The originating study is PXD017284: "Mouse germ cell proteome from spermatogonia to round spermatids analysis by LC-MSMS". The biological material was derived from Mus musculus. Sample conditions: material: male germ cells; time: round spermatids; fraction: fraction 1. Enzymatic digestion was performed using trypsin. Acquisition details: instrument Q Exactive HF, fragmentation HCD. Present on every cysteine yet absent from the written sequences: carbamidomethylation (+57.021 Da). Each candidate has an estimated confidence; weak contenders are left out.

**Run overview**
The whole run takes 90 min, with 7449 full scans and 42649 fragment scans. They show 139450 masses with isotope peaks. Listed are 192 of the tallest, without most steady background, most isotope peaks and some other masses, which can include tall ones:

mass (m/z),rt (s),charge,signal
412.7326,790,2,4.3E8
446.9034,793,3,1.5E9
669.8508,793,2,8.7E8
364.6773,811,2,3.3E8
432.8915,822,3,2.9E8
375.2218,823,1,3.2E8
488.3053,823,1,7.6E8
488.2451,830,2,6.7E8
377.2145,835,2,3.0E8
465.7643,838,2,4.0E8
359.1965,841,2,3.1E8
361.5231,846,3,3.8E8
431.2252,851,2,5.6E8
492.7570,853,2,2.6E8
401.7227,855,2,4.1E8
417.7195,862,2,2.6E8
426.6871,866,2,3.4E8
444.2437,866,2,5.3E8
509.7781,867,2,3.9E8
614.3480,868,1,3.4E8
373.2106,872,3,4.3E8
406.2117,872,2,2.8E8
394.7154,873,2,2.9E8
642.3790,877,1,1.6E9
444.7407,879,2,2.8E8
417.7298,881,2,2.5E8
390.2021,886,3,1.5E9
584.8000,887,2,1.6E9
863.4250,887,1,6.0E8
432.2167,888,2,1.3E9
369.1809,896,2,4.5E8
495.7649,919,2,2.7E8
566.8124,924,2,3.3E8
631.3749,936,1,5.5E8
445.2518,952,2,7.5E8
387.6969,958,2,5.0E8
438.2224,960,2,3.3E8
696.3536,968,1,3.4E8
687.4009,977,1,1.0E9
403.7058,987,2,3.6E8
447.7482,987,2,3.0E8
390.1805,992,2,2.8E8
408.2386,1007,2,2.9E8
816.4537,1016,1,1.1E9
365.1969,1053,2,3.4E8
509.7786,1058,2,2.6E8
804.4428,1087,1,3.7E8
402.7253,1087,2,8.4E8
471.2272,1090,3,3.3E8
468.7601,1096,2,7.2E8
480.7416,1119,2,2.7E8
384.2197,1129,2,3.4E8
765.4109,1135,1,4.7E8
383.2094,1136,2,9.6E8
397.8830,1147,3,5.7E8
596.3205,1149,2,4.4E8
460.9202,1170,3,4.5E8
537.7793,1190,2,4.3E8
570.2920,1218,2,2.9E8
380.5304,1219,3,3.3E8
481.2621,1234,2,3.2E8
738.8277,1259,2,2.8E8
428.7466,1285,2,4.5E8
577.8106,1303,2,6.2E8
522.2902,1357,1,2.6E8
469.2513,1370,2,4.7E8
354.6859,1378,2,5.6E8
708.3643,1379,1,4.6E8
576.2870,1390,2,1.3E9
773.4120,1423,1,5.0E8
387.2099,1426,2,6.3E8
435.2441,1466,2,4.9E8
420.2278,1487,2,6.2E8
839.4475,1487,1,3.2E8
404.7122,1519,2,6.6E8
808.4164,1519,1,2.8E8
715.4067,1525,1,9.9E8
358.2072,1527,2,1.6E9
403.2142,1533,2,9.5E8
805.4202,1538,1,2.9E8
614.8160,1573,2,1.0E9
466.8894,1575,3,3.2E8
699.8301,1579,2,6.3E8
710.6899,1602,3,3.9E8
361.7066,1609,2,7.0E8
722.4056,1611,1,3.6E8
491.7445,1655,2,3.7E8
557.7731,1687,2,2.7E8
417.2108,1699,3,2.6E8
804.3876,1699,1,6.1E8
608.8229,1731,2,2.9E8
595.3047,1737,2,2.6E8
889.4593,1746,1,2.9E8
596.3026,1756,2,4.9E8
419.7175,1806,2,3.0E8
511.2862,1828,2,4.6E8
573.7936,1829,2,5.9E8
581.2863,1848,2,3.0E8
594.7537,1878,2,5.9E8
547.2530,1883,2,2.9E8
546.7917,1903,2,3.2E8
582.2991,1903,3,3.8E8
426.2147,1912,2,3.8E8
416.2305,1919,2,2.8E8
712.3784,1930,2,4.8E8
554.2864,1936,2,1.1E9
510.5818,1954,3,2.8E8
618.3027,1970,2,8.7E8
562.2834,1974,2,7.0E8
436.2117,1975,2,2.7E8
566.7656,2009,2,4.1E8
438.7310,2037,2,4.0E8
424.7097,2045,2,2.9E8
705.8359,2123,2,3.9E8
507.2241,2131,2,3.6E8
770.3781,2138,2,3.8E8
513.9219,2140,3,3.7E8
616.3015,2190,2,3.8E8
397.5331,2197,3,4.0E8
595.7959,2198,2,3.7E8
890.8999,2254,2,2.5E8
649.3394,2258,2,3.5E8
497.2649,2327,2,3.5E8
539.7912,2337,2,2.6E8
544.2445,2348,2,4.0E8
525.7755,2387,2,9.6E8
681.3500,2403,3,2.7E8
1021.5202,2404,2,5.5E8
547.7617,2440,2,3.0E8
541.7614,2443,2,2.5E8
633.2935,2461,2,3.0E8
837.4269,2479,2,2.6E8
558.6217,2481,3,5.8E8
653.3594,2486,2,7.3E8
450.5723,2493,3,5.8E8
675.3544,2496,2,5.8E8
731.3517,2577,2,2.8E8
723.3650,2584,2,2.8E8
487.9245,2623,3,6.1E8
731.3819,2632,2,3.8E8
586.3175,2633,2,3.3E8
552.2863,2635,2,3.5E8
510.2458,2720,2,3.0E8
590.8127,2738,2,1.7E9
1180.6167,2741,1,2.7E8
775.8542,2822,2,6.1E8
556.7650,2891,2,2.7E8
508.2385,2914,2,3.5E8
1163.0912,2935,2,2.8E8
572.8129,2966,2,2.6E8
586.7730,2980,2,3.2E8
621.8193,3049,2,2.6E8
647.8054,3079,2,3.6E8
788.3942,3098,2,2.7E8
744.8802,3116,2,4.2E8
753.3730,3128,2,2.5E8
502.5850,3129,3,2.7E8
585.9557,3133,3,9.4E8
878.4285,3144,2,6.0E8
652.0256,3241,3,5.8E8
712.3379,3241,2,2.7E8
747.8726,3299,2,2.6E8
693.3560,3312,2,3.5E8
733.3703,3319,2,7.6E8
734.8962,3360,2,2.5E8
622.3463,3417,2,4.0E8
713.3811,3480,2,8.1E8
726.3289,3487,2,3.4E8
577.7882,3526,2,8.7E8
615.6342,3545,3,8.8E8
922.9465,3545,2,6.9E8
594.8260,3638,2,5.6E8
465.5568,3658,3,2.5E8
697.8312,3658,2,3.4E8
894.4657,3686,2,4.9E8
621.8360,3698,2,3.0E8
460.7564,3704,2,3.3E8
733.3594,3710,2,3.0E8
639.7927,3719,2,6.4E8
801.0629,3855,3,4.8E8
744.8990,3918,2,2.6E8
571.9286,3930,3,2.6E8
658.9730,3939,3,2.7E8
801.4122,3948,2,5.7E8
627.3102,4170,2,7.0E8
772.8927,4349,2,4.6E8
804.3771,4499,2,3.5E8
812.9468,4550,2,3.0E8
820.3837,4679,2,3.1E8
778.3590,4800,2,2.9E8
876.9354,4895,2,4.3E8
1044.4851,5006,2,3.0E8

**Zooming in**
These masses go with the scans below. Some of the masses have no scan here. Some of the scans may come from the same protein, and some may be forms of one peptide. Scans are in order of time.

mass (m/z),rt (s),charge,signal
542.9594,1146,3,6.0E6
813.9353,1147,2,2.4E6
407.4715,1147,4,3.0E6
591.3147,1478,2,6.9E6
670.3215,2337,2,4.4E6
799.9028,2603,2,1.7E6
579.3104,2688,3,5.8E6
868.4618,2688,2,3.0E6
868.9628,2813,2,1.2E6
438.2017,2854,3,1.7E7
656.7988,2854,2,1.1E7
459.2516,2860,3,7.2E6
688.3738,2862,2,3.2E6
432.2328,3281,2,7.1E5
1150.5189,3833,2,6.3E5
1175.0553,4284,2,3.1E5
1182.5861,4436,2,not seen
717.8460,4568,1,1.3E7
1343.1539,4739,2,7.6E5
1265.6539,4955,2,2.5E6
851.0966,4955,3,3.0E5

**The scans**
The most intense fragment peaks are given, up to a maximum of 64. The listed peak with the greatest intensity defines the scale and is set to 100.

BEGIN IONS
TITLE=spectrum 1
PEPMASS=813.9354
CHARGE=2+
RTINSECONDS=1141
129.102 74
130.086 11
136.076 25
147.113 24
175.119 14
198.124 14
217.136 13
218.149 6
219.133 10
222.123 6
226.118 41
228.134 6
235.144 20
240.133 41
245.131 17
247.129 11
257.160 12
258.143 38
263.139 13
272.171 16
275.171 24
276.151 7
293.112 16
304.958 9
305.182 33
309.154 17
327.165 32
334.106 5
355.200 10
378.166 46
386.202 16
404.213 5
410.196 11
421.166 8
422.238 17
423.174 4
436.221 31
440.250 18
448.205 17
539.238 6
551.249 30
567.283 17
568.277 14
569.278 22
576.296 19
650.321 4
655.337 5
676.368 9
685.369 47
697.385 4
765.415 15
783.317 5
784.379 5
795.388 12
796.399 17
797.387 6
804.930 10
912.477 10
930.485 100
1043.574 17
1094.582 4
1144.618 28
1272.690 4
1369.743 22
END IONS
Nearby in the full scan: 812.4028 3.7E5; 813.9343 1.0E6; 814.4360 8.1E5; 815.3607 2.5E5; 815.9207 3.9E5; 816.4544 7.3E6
Marked peaks:
147.11: y1 +K
276.15: y2 +E
448.21: y4 +GD
576.30: y5 +K
930.49: y9
1043.57: y10 +L
1144.62: y11 +T
1272.69: y12 +Q
1369.74: y13 +P
685.37: y13 2+
258.14: b2 +EK
355.20: b3 +P
697.39: b6 +QTL
676.37: b13 2+
129.10: y1-H2O
130.09: y1-NH3
912.48: y9-H2O
240.13: b2-H2O
567.28: b5-NH3
804.93: prec-H2O 2+
309.15: int PQT-H2O
327.17: int PQT
440.25: int PQTL
Candidate sequences:
1) EKPQTLPSAVKGDEK (prob. 99%)
Protein: Nuclear inhibitor of protein phosphatase 1 (Ppp1r8, Q8R3G1)

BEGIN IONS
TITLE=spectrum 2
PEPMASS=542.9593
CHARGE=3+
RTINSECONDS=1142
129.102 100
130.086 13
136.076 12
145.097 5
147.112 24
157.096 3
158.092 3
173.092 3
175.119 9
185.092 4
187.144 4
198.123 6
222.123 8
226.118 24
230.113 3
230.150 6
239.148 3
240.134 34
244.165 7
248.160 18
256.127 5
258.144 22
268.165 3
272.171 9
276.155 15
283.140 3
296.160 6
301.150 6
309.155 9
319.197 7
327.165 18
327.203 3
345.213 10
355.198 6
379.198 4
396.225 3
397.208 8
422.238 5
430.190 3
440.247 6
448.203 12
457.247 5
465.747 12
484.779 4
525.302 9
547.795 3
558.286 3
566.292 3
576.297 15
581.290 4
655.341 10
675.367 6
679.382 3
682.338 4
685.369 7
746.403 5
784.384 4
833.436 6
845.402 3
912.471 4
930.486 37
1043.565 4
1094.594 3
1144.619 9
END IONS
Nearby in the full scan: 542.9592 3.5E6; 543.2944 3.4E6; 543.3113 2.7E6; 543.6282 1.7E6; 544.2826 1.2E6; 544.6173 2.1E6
The same neutral mass as scan 1, in a different charge state and at about the same time. The peaks in common include that scan's y1, y2, y4, y5, y9, y10, y11 and y13 2+.
Marked peaks:
147.11: y1 +K
276.16: y2 +E
448.20: y4 +GD
576.30: y5 +K
675.37: y6 +V
746.40: y7 +A
833.44: y8 +S
930.49: y9 +P
465.75: y9 2+
1043.57: y10 +L
1144.62: y11 +T
685.37: y13 2+ +PQ
457.25: y13 3+
258.14: b2 +EK
355.20: b3 +P
129.10: y1-H2O
130.09: y1-NH3
430.19: y4-H2O
558.29: y5-H2O
912.47: y9-H2O
240.13: b2-H2O
566.29: b5-H2O
679.38: b6-H2O
230.15: a2
327.20: a3
157.10: int PS-CO
185.09: int PS
198.12: int PQ-CO
226.12: int PQ
230.11: int QT
256.13: int PSA
301.15: int KGD
309.16: int PQT-H2O
327.17: int PQT
440.25: int PQTL
Candidate sequences:
1) EKPQTLPSAVKGDEK (prob. 99%)
Protein: Nuclear inhibitor of protein phosphatase 1 (Ppp1r8, Q8R3G1)

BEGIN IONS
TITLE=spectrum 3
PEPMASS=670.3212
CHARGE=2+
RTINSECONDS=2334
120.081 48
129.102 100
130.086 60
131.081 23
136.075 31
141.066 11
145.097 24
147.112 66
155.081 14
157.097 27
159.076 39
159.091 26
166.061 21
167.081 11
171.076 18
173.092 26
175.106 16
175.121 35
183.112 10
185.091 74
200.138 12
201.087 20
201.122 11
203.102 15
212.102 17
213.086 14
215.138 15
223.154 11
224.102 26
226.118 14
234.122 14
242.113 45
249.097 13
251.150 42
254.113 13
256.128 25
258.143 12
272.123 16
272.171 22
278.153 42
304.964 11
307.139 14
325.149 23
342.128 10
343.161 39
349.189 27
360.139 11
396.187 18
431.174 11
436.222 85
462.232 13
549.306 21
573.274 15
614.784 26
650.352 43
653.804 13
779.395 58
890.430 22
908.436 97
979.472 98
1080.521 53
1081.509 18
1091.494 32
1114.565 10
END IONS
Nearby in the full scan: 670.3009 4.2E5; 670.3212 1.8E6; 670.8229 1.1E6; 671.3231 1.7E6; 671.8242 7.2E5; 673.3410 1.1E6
Marked peaks:
147.11: y1 +K
278.15: y2 +M
349.19: y3 +A
436.22: y4 +S
549.31: y5 +I
650.35: y6 +T
779.40: y7 +E
908.44: y8 +E
979.47: y9 +A
1080.52: y10 +T
159.08: b2 +AS
129.10: y1-H2O
130.09: y1-NH3
890.43: y8-H2O
141.07: b2-H2O
242.11: b3-H2O
343.16: b4-H2O
131.08: a2
145.10: int TA-CO
155.08: int TA-H2O
173.09: int TA
175.11: int TT-CO
183.11: int IS-H2O
185.09: int TT-H2O
201.09: int AE
201.12: int IS
203.10: int TT
215.14: int TI
342.13: int EET-H2O
360.14: int EET
431.17: int TAEE
Candidate sequences:
1) ASTTAEETISAMK (prob. 99%)
Protein: ABC-type oligopeptide transporter ABCB9 (Abcb9, Q9JJ59)

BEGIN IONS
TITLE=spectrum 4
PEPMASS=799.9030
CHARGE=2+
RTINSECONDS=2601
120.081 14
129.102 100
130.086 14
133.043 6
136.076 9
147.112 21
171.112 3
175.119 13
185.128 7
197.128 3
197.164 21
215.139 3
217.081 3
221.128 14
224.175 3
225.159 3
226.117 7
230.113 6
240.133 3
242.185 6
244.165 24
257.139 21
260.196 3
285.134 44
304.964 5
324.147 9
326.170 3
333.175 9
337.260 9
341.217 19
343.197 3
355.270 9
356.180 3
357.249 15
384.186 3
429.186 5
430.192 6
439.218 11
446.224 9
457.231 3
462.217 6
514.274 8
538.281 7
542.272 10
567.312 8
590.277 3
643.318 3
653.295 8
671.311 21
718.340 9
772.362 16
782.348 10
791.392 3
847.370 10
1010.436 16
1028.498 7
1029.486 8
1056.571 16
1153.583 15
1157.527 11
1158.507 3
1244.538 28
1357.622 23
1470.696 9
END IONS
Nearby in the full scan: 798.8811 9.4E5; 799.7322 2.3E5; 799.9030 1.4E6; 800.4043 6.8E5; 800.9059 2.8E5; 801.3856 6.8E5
Marked peaks:
147.11: y1 +K
333.18: y3 +GE
462.22: y4 +E
590.28: y5 +Q
718.34: y6 +Q
847.37: y7 +E
1010.44: y8 +Y
1244.54: y10 +SF
1357.62: y11 +L
1470.70: y12 +L
242.19: b2 +KL
355.27: b3 +L
129.10: y1-H2O
130.09: y1-NH3
224.18: b2-H2O
225.16: b2-NH3
337.26: b3-H2O
791.39: prec-NH3 2+
120.08: imm. F
136.08: imm. Y
Candidate sequences:
1) KLLSFYEQQEGEK (prob. 99%)
Protein: General transcription and DNA repair factor IIH helicase subunit XPD (Ercc2, O08811)

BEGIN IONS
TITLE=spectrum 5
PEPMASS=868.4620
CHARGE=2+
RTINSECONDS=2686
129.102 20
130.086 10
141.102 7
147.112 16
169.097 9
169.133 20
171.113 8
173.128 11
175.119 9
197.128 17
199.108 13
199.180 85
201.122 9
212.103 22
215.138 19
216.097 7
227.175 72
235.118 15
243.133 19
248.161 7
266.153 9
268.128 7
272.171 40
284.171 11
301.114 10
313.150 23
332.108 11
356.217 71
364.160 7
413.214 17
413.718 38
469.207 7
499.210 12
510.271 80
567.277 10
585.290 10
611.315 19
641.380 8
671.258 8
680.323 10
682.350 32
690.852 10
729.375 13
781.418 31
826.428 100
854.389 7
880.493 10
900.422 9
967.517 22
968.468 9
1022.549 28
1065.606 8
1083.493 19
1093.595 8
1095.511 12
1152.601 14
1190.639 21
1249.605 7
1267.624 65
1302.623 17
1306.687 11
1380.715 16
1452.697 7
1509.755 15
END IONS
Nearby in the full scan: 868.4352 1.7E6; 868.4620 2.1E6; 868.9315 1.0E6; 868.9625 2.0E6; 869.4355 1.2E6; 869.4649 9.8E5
Marked peaks:
147.11: y1 +K
413.21: y3 +HE
510.27: y4 +P
611.32: y5 +T
682.35: y6 +A
781.42: y7 +V
880.49: y8 +V
967.52: y9 +S
1152.60: y11 +GQ
1267.62: y12 +N(deam)
1380.72: y13 +I
690.85: y13 2+
1509.76: y14 +E
227.18: b2 +II
356.22: b3 +E
129.10: y1-H2O
130.09: y1-NH3
1249.61: y12-H2O
1306.69: b13-NH3
199.18: a2
171.11: int VA
199.11: int TP
215.14: int IE-CO
216.10: int QS
235.12: int PH
243.13: int IE
301.11: int N(deam)GQ
364.16: int PHE
Candidate sequences:
1) IIEIN(deam)GQSVVATPHEK (prob. 99%)
Protein: Amyloid-beta A4 precursor protein-binding family A member 1 (Apba1, B2RUJ5)

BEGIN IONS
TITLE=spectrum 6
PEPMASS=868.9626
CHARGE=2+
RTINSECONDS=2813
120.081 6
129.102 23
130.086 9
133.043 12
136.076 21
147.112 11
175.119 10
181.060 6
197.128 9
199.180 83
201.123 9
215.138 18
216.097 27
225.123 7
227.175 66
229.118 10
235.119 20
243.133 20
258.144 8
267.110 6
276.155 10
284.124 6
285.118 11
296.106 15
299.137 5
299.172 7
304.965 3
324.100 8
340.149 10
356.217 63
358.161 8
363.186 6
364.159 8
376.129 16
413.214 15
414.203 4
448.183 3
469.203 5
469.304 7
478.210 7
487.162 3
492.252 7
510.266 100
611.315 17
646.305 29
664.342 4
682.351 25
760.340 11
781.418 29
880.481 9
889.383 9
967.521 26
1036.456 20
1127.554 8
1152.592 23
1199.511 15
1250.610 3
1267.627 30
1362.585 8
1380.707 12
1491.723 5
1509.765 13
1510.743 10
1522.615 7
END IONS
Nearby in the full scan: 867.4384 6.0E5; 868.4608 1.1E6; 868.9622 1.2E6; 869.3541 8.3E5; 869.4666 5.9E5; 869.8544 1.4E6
Marked peaks:
147.11: y1 +K
276.16: y2 +E
413.21: y3 +H
510.27: y4 +P
611.32: y5 +T
682.35: y6 +A
781.42: y7 +V
880.48: y8 +V
967.52: y9 +S
1152.59: y11 +GQ
1267.63: y12 +N(deam)
1380.71: y13 +I
1509.77: y14 +E
227.18: b2 +II
356.22: b3 +E
469.30: b4 +I
129.10: y1-H2O
130.09: y1-NH3
258.14: y2-H2O
492.25: y4-H2O
664.34: y6-H2O
1250.61: y12-NH3
199.18: a2
201.12: int IN(deam)-CO
215.14: int IE-CO
216.10: int QS
225.12: int IE-H2O
229.12: int IN(deam)
235.12: int PH
243.13: int IE
267.11: int HE
340.15: int EIN(deam)-H2O
358.16: int EIN(deam)
364.16: int PHE
Candidate sequences:
1) IIEIN(deam)GQSVVATPHEK picked at isotope +1 (prob. 90%)
Protein: Amyloid-beta A4 precursor protein-binding family A member 1 (Apba1, B2RUJ5)

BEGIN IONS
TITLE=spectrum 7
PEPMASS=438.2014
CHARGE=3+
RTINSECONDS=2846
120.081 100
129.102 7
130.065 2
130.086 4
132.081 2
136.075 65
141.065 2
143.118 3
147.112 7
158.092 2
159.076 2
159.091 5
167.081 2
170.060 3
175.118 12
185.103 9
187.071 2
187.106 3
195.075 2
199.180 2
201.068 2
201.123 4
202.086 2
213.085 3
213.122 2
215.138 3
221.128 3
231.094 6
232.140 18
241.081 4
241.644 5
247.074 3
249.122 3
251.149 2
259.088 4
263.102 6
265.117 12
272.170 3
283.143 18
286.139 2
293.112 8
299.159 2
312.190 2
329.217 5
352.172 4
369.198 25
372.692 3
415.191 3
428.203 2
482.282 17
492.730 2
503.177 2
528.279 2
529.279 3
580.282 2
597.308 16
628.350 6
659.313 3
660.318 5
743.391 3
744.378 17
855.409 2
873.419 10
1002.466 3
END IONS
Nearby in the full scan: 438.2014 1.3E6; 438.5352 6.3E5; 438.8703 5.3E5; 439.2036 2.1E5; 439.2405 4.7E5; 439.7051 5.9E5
Marked peaks:
175.12: y1 +R
232.14: y2 +G
369.20: y3 +H
185.10: y3 2+
482.28: y4 +I
241.64: y4 2+
597.31: y5 +D
299.16: y5 2+
744.38: y6 +F
372.69: y6 2+
873.42: y7 +E
1002.47: y8 +E
158.09: y1-NH3
352.17: y3-NH3
580.28: y5-NH3
855.41: y7-H2O
492.73: y8-H2O 2+
283.14: a2
251.15: int IH
263.10: int FD
265.12: int YE-CO
293.11: int YE
120.08: imm. F
136.08: imm. Y
Candidate sequences:
1) FYEEFDIHGR (prob. 99%)
Protein: General transcription and DNA repair factor IIH helicase subunit XPD (Ercc2, O08811)

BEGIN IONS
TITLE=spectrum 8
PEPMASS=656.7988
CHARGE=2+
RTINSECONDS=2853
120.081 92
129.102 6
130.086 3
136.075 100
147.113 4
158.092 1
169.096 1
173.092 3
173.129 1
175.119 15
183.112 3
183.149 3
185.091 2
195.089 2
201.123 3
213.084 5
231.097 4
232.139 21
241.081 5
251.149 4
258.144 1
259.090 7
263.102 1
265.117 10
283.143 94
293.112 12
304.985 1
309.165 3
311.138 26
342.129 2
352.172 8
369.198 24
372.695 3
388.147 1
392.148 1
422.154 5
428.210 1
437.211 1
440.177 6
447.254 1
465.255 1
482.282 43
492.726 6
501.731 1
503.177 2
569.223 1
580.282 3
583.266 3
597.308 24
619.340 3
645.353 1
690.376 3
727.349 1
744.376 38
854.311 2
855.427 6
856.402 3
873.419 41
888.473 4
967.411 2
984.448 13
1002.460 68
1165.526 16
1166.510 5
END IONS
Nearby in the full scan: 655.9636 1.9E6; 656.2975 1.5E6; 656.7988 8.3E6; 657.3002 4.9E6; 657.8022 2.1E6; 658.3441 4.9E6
Same neutral mass as scan 7, in a different charge state and at about the same time. Shared peaks include scan 7's y2, y3, y4, y5, y6, y6 2+, y7 and y8.
Marked peaks:
175.12: y1 +R
232.14: y2 +G
369.20: y3 +H
482.28: y4 +I
597.31: y5 +D
744.38: y6 +F
372.70: y6 2+
873.42: y7 +E
437.21: y7 2+
1002.46: y8 +E
501.73: y8 2+
1165.53: y9 +Y
583.27: y9 2+
311.14: b2 +FY
440.18: b3 +E
569.22: b4 +E
158.09: y1-NH3
352.17: y3-NH3
465.26: y4-NH3
580.28: y5-NH3
727.35: y6-NH3
428.21: y7-H2O 2+
984.45: y8-H2O
492.73: y8-H2O 2+
283.14: a2
195.09: int HG
231.10: int EE-CO
241.08: int EE-H2O
251.15: int IH
259.09: int EE
263.10: int FD
265.12: int YE-CO
293.11: int YE
422.15: int YEE
120.08: imm. F
136.08: imm. Y
Candidate sequences:
1) FYEEFDIHGR (prob. 99%)
Protein: General transcription and DNA repair factor IIH helicase subunit XPD (Ercc2, O08811)

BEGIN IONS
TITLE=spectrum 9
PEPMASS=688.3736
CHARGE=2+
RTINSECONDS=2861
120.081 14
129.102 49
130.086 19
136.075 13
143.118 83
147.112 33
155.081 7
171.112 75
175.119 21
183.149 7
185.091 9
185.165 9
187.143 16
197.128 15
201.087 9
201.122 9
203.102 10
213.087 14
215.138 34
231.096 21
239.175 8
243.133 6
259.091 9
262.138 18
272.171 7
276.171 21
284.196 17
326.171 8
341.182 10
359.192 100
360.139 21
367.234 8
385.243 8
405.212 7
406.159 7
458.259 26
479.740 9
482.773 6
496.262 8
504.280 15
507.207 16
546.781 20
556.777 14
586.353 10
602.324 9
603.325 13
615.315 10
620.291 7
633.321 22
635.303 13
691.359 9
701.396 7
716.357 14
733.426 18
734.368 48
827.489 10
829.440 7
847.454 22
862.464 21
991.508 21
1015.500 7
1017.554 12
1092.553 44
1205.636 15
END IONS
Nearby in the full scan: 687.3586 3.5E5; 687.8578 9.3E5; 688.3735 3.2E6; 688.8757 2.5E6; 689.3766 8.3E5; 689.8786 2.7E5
Marked peaks:
147.11: y1 +K
262.14: y2 +D
359.19: y3 +P
458.26: y4 +V
586.35: y5 +K
733.43: y6 +F
862.46: y7 +E
991.51: y8 +E
496.26: y8 2+
1092.55: y9 +T
546.78: y9 2+
1205.64: y10 +I
603.33: y10 2+
171.11: b2 +AV
284.20: b3 +I
385.24: b4 +T
1017.55: b9
129.10: y1-H2O
130.09: y1-NH3
341.18: y3-H2O
367.23: b4-H2O
143.12: a2
185.09: int PD-CO
187.14: int IT-CO
197.13: int VP
203.10: int TE-CO
213.09: int PD
215.14: int IT
231.10: int TE
259.09: int EE
276.17: int FK
360.14: int TEE
405.21: int EFK
406.16: int EEF
504.28: int EFKV
507.21: int TEEF
120.08: imm. F
Candidate sequences:
1) AVITEEFKVPDK (prob. 99%)
Protein: Far upstream element (FUSE) binding protein 3 (Fubp3, Q3TIX6)

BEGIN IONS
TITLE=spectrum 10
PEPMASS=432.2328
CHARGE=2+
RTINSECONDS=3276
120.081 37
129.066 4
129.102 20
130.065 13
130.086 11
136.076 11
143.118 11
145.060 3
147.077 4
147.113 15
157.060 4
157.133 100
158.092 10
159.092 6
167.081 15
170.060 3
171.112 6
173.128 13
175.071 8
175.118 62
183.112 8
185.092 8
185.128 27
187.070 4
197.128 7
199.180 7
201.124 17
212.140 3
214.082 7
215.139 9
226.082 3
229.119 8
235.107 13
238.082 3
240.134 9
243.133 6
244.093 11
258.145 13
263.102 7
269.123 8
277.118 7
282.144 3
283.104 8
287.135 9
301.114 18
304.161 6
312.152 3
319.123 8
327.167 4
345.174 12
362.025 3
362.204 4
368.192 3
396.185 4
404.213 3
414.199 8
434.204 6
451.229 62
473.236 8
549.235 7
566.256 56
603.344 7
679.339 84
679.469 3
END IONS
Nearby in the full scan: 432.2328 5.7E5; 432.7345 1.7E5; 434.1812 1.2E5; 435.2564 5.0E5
Marked peaks:
175.12: y1 +R
304.16: y2 +E
451.23: y3 +F
566.26: y4 +D
679.34: y5 +L
185.13: b2 +AL
158.09: y1-NH3
287.14: y2-NH3
434.20: y3-NH3
549.24: y4-NH3
157.13: a2
201.12: int LD-CO
229.12: int LD
235.11: int DF-CO
263.10: int DF
277.12: int FE
120.08: imm. F
Candidate sequences:
1) ALLDFER (prob. 99%)
Protein: Small G protein signaling modulator 3 (Sgsm3, Q8VCZ6)

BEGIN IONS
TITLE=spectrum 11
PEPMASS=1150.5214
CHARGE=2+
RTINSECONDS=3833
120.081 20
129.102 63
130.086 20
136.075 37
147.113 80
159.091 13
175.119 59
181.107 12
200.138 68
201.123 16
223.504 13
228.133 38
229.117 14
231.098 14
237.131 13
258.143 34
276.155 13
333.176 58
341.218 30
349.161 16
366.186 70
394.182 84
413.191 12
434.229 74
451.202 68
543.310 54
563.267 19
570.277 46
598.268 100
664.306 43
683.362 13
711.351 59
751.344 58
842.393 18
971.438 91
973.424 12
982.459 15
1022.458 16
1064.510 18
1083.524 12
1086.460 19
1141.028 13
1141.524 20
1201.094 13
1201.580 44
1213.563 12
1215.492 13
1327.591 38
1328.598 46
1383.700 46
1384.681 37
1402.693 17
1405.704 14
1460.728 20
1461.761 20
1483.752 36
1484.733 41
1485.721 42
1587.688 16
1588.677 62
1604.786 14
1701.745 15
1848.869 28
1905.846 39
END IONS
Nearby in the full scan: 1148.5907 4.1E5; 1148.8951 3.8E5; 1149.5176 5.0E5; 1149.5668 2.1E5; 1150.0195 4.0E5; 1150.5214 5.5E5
Marked peaks:
147.11: y1 +K
276.16: y2 +E
333.18: y3 +G
434.23: y4 +T
563.27: y5 +E
664.31: y6 +T
751.34: y7 +S
1086.46: y10 +DGY
1215.49: y11 +Q(deam)
1588.68: y14 +MEL
1701.75: y15 +I
1905.85: y17 +GF
394.18: b4
451.20: b5 +G
598.27: b6 +F
711.35: b7 +I
842.39: b8 +M
971.44: b9 +E
1213.56: b11 +LQ(deam)
1328.60: b12 +D
129.10: y1-H2O
130.09: y1-NH3
258.14: y2-H2O
366.19: a4
570.28: a6
683.36: a7
1141.03: prec-H2O 2+
231.10: int TE
413.19: int AHGF
120.08: imm. F
136.08: imm. Y
1141.52: prec-H2O 2+ isotope
Candidate sequences:
1) ANAHGFIMELQ(deam)DGYSTETGEK picked at isotope +1 (prob. 80%)
2) ANAHGFIMELQDGYSTETGEK picked at isotope +2 (prob. 5%)
Deamidation and a 13C precursor both add about 1 Da.
Protein: ABC-type oligopeptide transporter ABCB9 (Abcb9, Q9JJ59)

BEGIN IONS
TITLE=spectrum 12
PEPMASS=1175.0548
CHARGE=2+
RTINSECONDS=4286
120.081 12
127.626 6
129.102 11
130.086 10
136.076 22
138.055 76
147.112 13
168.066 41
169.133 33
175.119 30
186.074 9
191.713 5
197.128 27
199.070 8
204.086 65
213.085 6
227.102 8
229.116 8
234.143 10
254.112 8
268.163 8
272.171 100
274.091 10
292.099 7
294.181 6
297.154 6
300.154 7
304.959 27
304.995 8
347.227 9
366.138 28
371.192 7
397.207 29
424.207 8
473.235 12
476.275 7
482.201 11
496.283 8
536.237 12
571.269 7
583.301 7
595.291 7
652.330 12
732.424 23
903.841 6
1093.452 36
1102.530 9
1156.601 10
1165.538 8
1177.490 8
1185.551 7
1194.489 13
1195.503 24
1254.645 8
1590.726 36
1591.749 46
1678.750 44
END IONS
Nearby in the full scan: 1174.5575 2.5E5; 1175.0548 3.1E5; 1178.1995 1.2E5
Marked peaks:
147.11: y1 +K
536.24: y4 +EME
1093.45: y9
1194.49: y10 +T
1590.73: y14
371.19: b4
571.27: b6 +AE
1254.65: b13
129.10: y1-H2O
130.09: y1-NH3
254.11: b3-H2O
652.33: b7-H2O
1165.54: prec-NH3 2+
Candidate sequences:
1) SSPVAEVSPVTVTPEEMAEMEK picked at isotope +2 (prob. 90%)
Protein: Sperm flagellar protein 2 (Spef2, Q8C9J3)

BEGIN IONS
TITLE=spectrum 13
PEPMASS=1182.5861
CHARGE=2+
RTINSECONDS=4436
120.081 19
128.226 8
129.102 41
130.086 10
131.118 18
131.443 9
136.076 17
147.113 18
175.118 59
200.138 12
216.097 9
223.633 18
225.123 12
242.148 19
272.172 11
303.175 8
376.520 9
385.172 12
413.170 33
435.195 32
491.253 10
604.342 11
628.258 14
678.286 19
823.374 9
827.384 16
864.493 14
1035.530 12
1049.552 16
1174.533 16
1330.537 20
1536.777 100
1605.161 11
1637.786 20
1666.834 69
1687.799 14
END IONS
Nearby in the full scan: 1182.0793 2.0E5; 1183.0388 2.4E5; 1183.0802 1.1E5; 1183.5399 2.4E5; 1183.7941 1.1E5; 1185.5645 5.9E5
Marked peaks:
175.12: y1 +R
303.18: y2 +Q
491.25: y4 +ST
604.34: y5 +I
864.49: y7 +LF
1536.78: y13
200.14: b2 +KA
827.38: b8
628.26: int PEGESQ
120.08: imm. F
Candidate sequences:
1) KAPEGESQPMTEVDLFISTQR picked at isotope +1 (prob. 90%)
Protein: Amyloid-beta A4 precursor protein-binding family A member 1 (Apba1, B2RUJ5)

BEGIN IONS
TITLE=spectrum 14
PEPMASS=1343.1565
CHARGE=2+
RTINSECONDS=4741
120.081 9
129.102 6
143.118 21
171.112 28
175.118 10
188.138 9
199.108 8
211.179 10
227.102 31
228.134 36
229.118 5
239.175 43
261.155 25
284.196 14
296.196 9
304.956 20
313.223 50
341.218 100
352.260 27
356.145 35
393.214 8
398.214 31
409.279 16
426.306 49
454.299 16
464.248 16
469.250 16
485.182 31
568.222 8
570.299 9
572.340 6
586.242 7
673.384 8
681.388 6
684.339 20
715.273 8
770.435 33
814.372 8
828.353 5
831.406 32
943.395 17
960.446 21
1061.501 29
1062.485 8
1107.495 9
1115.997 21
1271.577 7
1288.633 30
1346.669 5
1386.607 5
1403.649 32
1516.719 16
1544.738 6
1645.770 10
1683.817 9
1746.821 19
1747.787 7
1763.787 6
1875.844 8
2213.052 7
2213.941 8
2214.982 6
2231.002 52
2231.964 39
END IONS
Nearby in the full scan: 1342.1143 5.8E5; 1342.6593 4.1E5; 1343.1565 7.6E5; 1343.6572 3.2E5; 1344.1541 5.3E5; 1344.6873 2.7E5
Marked peaks:
261.16: y2 +NK
398.21: y3 +H
469.25: y4 +A
570.30: y5 +T
684.34: y6 +N
831.41: y7 +F
960.45: y8 +E
1061.50: y9 +T
1288.63: y11 +NL
1403.65: y12 +D
1516.72: y13 +L
1645.77: y14 +E
1746.82: y15 +T
1875.84: y16 +E
2231.00: y19 +PEE
1116.00: y19 2+
171.11: b2 +GL
284.20: b3 +L
341.22: b4 +G
454.30: b5 +L
129.10: y1-H2O
814.37: y7-NH3
1271.58: y11-NH3
1386.61: y12-NH3
2213.94: y19-NH3
1107.50: y19-NH3 2+
143.12: a2
313.22: a4
426.31: a5
199.11: int PE-CO
227.10: int PE
228.13: int NL
229.12: int LD
356.15: int PEE
715.27: int PEEETE
120.08: imm. F
Candidate sequences:
1) GLLGLPEEETELDNLTEFNTAHNK picked at isotope +1 (prob. 99%)
Protein: Nuclear inhibitor of protein phosphatase 1 (Ppp1r8, Q8R3G1)

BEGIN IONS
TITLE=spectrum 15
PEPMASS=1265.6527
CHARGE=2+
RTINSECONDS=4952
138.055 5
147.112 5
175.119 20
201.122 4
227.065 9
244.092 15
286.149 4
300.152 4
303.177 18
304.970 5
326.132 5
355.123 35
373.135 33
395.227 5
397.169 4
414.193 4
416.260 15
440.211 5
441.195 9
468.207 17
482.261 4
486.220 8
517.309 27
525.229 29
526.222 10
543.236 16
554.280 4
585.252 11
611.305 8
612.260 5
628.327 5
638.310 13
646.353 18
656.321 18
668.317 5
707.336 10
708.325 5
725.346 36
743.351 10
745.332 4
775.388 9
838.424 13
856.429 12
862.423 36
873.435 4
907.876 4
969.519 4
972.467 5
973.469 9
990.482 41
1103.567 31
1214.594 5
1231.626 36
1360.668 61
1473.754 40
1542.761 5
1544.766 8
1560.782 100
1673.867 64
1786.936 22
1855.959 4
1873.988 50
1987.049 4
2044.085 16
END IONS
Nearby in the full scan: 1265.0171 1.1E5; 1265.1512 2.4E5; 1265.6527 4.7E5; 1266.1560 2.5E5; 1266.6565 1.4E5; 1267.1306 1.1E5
Marked peaks:
175.12: y1 +R
303.18: y2 +Q
416.26: y3 +L
517.31: y4 +T
646.35: y5 +E
775.39: y6 +E
862.42: y7 +S
990.48: y8 +Q
1103.57: y9 +L
1231.63: y10 +Q
1360.67: y11 +E
1473.75: y12 +L
1560.78: y13 +S
1673.87: y14 +L
1786.94: y15 +L
1873.99: y16 +S
1987.05: y17 +L
2044.09: y18 +G
373.14: b3 +EDQ
486.22: b4 +L
543.24: b5 +G
656.32: b6 +L
743.35: b7 +S
856.43: b8 +L
969.52: b9 +L
286.15: y2-NH3
972.47: y8-H2O
973.47: y8-NH3
1214.59: y10-NH3
1542.76: y13-H2O
1855.96: y16-H2O
227.07: b2-H2O
355.12: b3-H2O
468.21: b4-H2O
525.23: b5-H2O
526.22: b5-NH3
638.31: b6-H2O
725.35: b7-H2O
838.42: b8-H2O
628.33: a6
201.12: int LS
244.09: int DQ
Candidate sequences:
1) EDQLGLSLLSLEQLQSEETLQR picked at isotope +1 (prob. 99%)
Protein: General transcription and DNA repair factor IIH helicase subunit XPD (Ercc2, O08811)

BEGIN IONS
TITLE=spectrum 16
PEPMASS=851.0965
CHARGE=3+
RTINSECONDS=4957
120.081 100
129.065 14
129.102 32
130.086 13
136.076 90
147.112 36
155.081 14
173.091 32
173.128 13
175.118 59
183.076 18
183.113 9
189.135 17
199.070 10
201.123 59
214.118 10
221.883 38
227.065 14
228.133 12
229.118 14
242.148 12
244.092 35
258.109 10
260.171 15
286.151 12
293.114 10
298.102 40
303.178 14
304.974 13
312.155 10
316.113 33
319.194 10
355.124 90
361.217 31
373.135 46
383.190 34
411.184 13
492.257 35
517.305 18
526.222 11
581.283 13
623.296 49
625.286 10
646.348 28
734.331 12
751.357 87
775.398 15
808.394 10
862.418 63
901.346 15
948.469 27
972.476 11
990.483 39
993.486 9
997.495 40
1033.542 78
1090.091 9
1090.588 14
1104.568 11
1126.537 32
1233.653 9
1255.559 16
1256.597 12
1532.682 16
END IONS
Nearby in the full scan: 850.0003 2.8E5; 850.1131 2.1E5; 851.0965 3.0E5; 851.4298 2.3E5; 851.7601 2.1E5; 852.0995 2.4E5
Marked peaks:
175.12: y1 +R
303.18: y2 +Q
517.31: y4 +TL
646.35: y5 +E
775.40: y6 +E
862.42: y7 +S
990.48: y8 +Q
948.47: y16 2+
1033.54: y18 2+ +GL
1090.09: y19 2+ +L
373.14: b3 +EDQ
286.15: y2-NH3
972.48: y8-H2O
227.07: b2-H2O
355.12: b3-H2O
526.22: b5-NH3
1090.59: y19 2+ isotope
Candidate sequences:
1) EDQLGLSLLSLEQLQSEETLQR plus a sodium ion in place of a proton (+21.982 Da), site not determined (prob. 40%)
Protein: General transcription and DNA repair factor IIH helicase subunit XPD (Ercc2, O08811), if the peptide is right

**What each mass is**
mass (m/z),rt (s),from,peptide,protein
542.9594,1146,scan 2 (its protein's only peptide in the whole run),EKPQTLPSAVKGDEK,Ppp1r8 (rests on one peptide)
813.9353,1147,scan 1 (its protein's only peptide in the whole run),EKPQTLPSAVKGDEK,Ppp1r8 (rests on one peptide)
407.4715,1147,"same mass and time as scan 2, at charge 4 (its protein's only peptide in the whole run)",EKPQTLPSAVKGDEK,Ppp1r8 (rests on one peptide)
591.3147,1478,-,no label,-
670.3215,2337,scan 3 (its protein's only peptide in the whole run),ASTTAEETISAMK,Abcb9 (rests on one peptide)
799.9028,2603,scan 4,KLLSFYEQQEGEK,Ercc2
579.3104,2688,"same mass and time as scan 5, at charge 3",IIEIN(deam)GQSVVATPHEK,Apba1
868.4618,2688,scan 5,IIEIN(deam)GQSVVATPHEK,Apba1
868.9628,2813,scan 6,IIEIN(deam)GQSVVATPHEK picked at isotope +1,Apba1
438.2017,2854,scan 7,FYEEFDIHGR,Ercc2
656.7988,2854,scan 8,FYEEFDIHGR,Ercc2
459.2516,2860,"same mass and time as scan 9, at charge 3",AVITEEFKVPDK,Fubp3
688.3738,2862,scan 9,AVITEEFKVPDK,Fubp3
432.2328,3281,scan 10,ALLDFER,Sgsm3
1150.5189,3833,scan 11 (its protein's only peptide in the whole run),ANAHGFIMELQ(deam)DGYSTETGEK picked at isotope +1 (uncertain),Abcb9 (rests on one peptide)
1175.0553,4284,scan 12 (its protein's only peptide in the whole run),SSPVAEVSPVTVTPEEMAEMEK picked at isotope +2,Spef2 (rests on one peptide)
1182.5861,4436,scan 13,KAPEGESQPMTEVDLFISTQR picked at isotope +1,Apba1
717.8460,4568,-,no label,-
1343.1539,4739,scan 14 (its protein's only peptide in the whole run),GLLGLPEEETELDNLTEFNTAHNK picked at isotope +1,Ppp1r8 (rests on one peptide)
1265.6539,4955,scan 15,EDQLGLSLLSLEQLQSEETLQR picked at isotope +1,Ercc2
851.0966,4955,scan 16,"EDQLGLSLLSLEQLQSEETLQR, carrying a sodium ion in place of a proton (+21.982 Da) at an undetermined site (only a guess)","Ercc2, if the peptide is right"

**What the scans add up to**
- Scans 1, 2 and 14: 2 peptides of Nuclear inhibitor of protein phosphatase 1 (Ppp1r8, Q8R3G1). These scans cover residues 128-142 and 152-175 of its 351 residues.
- Scans 3 and 11: 2 peptides of ABC-type oligopeptide transporter ABCB9 (Abcb9, Q9JJ59). These scans cover residues 360-372 and 615-635 of its 762 residues.
- Scans 4, 7, 8 and 15: 3 peptides of General transcription and DNA repair factor IIH helicase subunit XPD (Ercc2, O08811). These scans cover residues 89-101, 157-166 and 731-752 of its 760 residues. Scan 16 may belong here too.
- Scans 5, 6 and 13: 2 peptides of Amyloid-beta A4 precursor protein-binding family A member 1 (Apba1, B2RUJ5). These scans cover residues 510-530 and 793-808 of its 842 residues.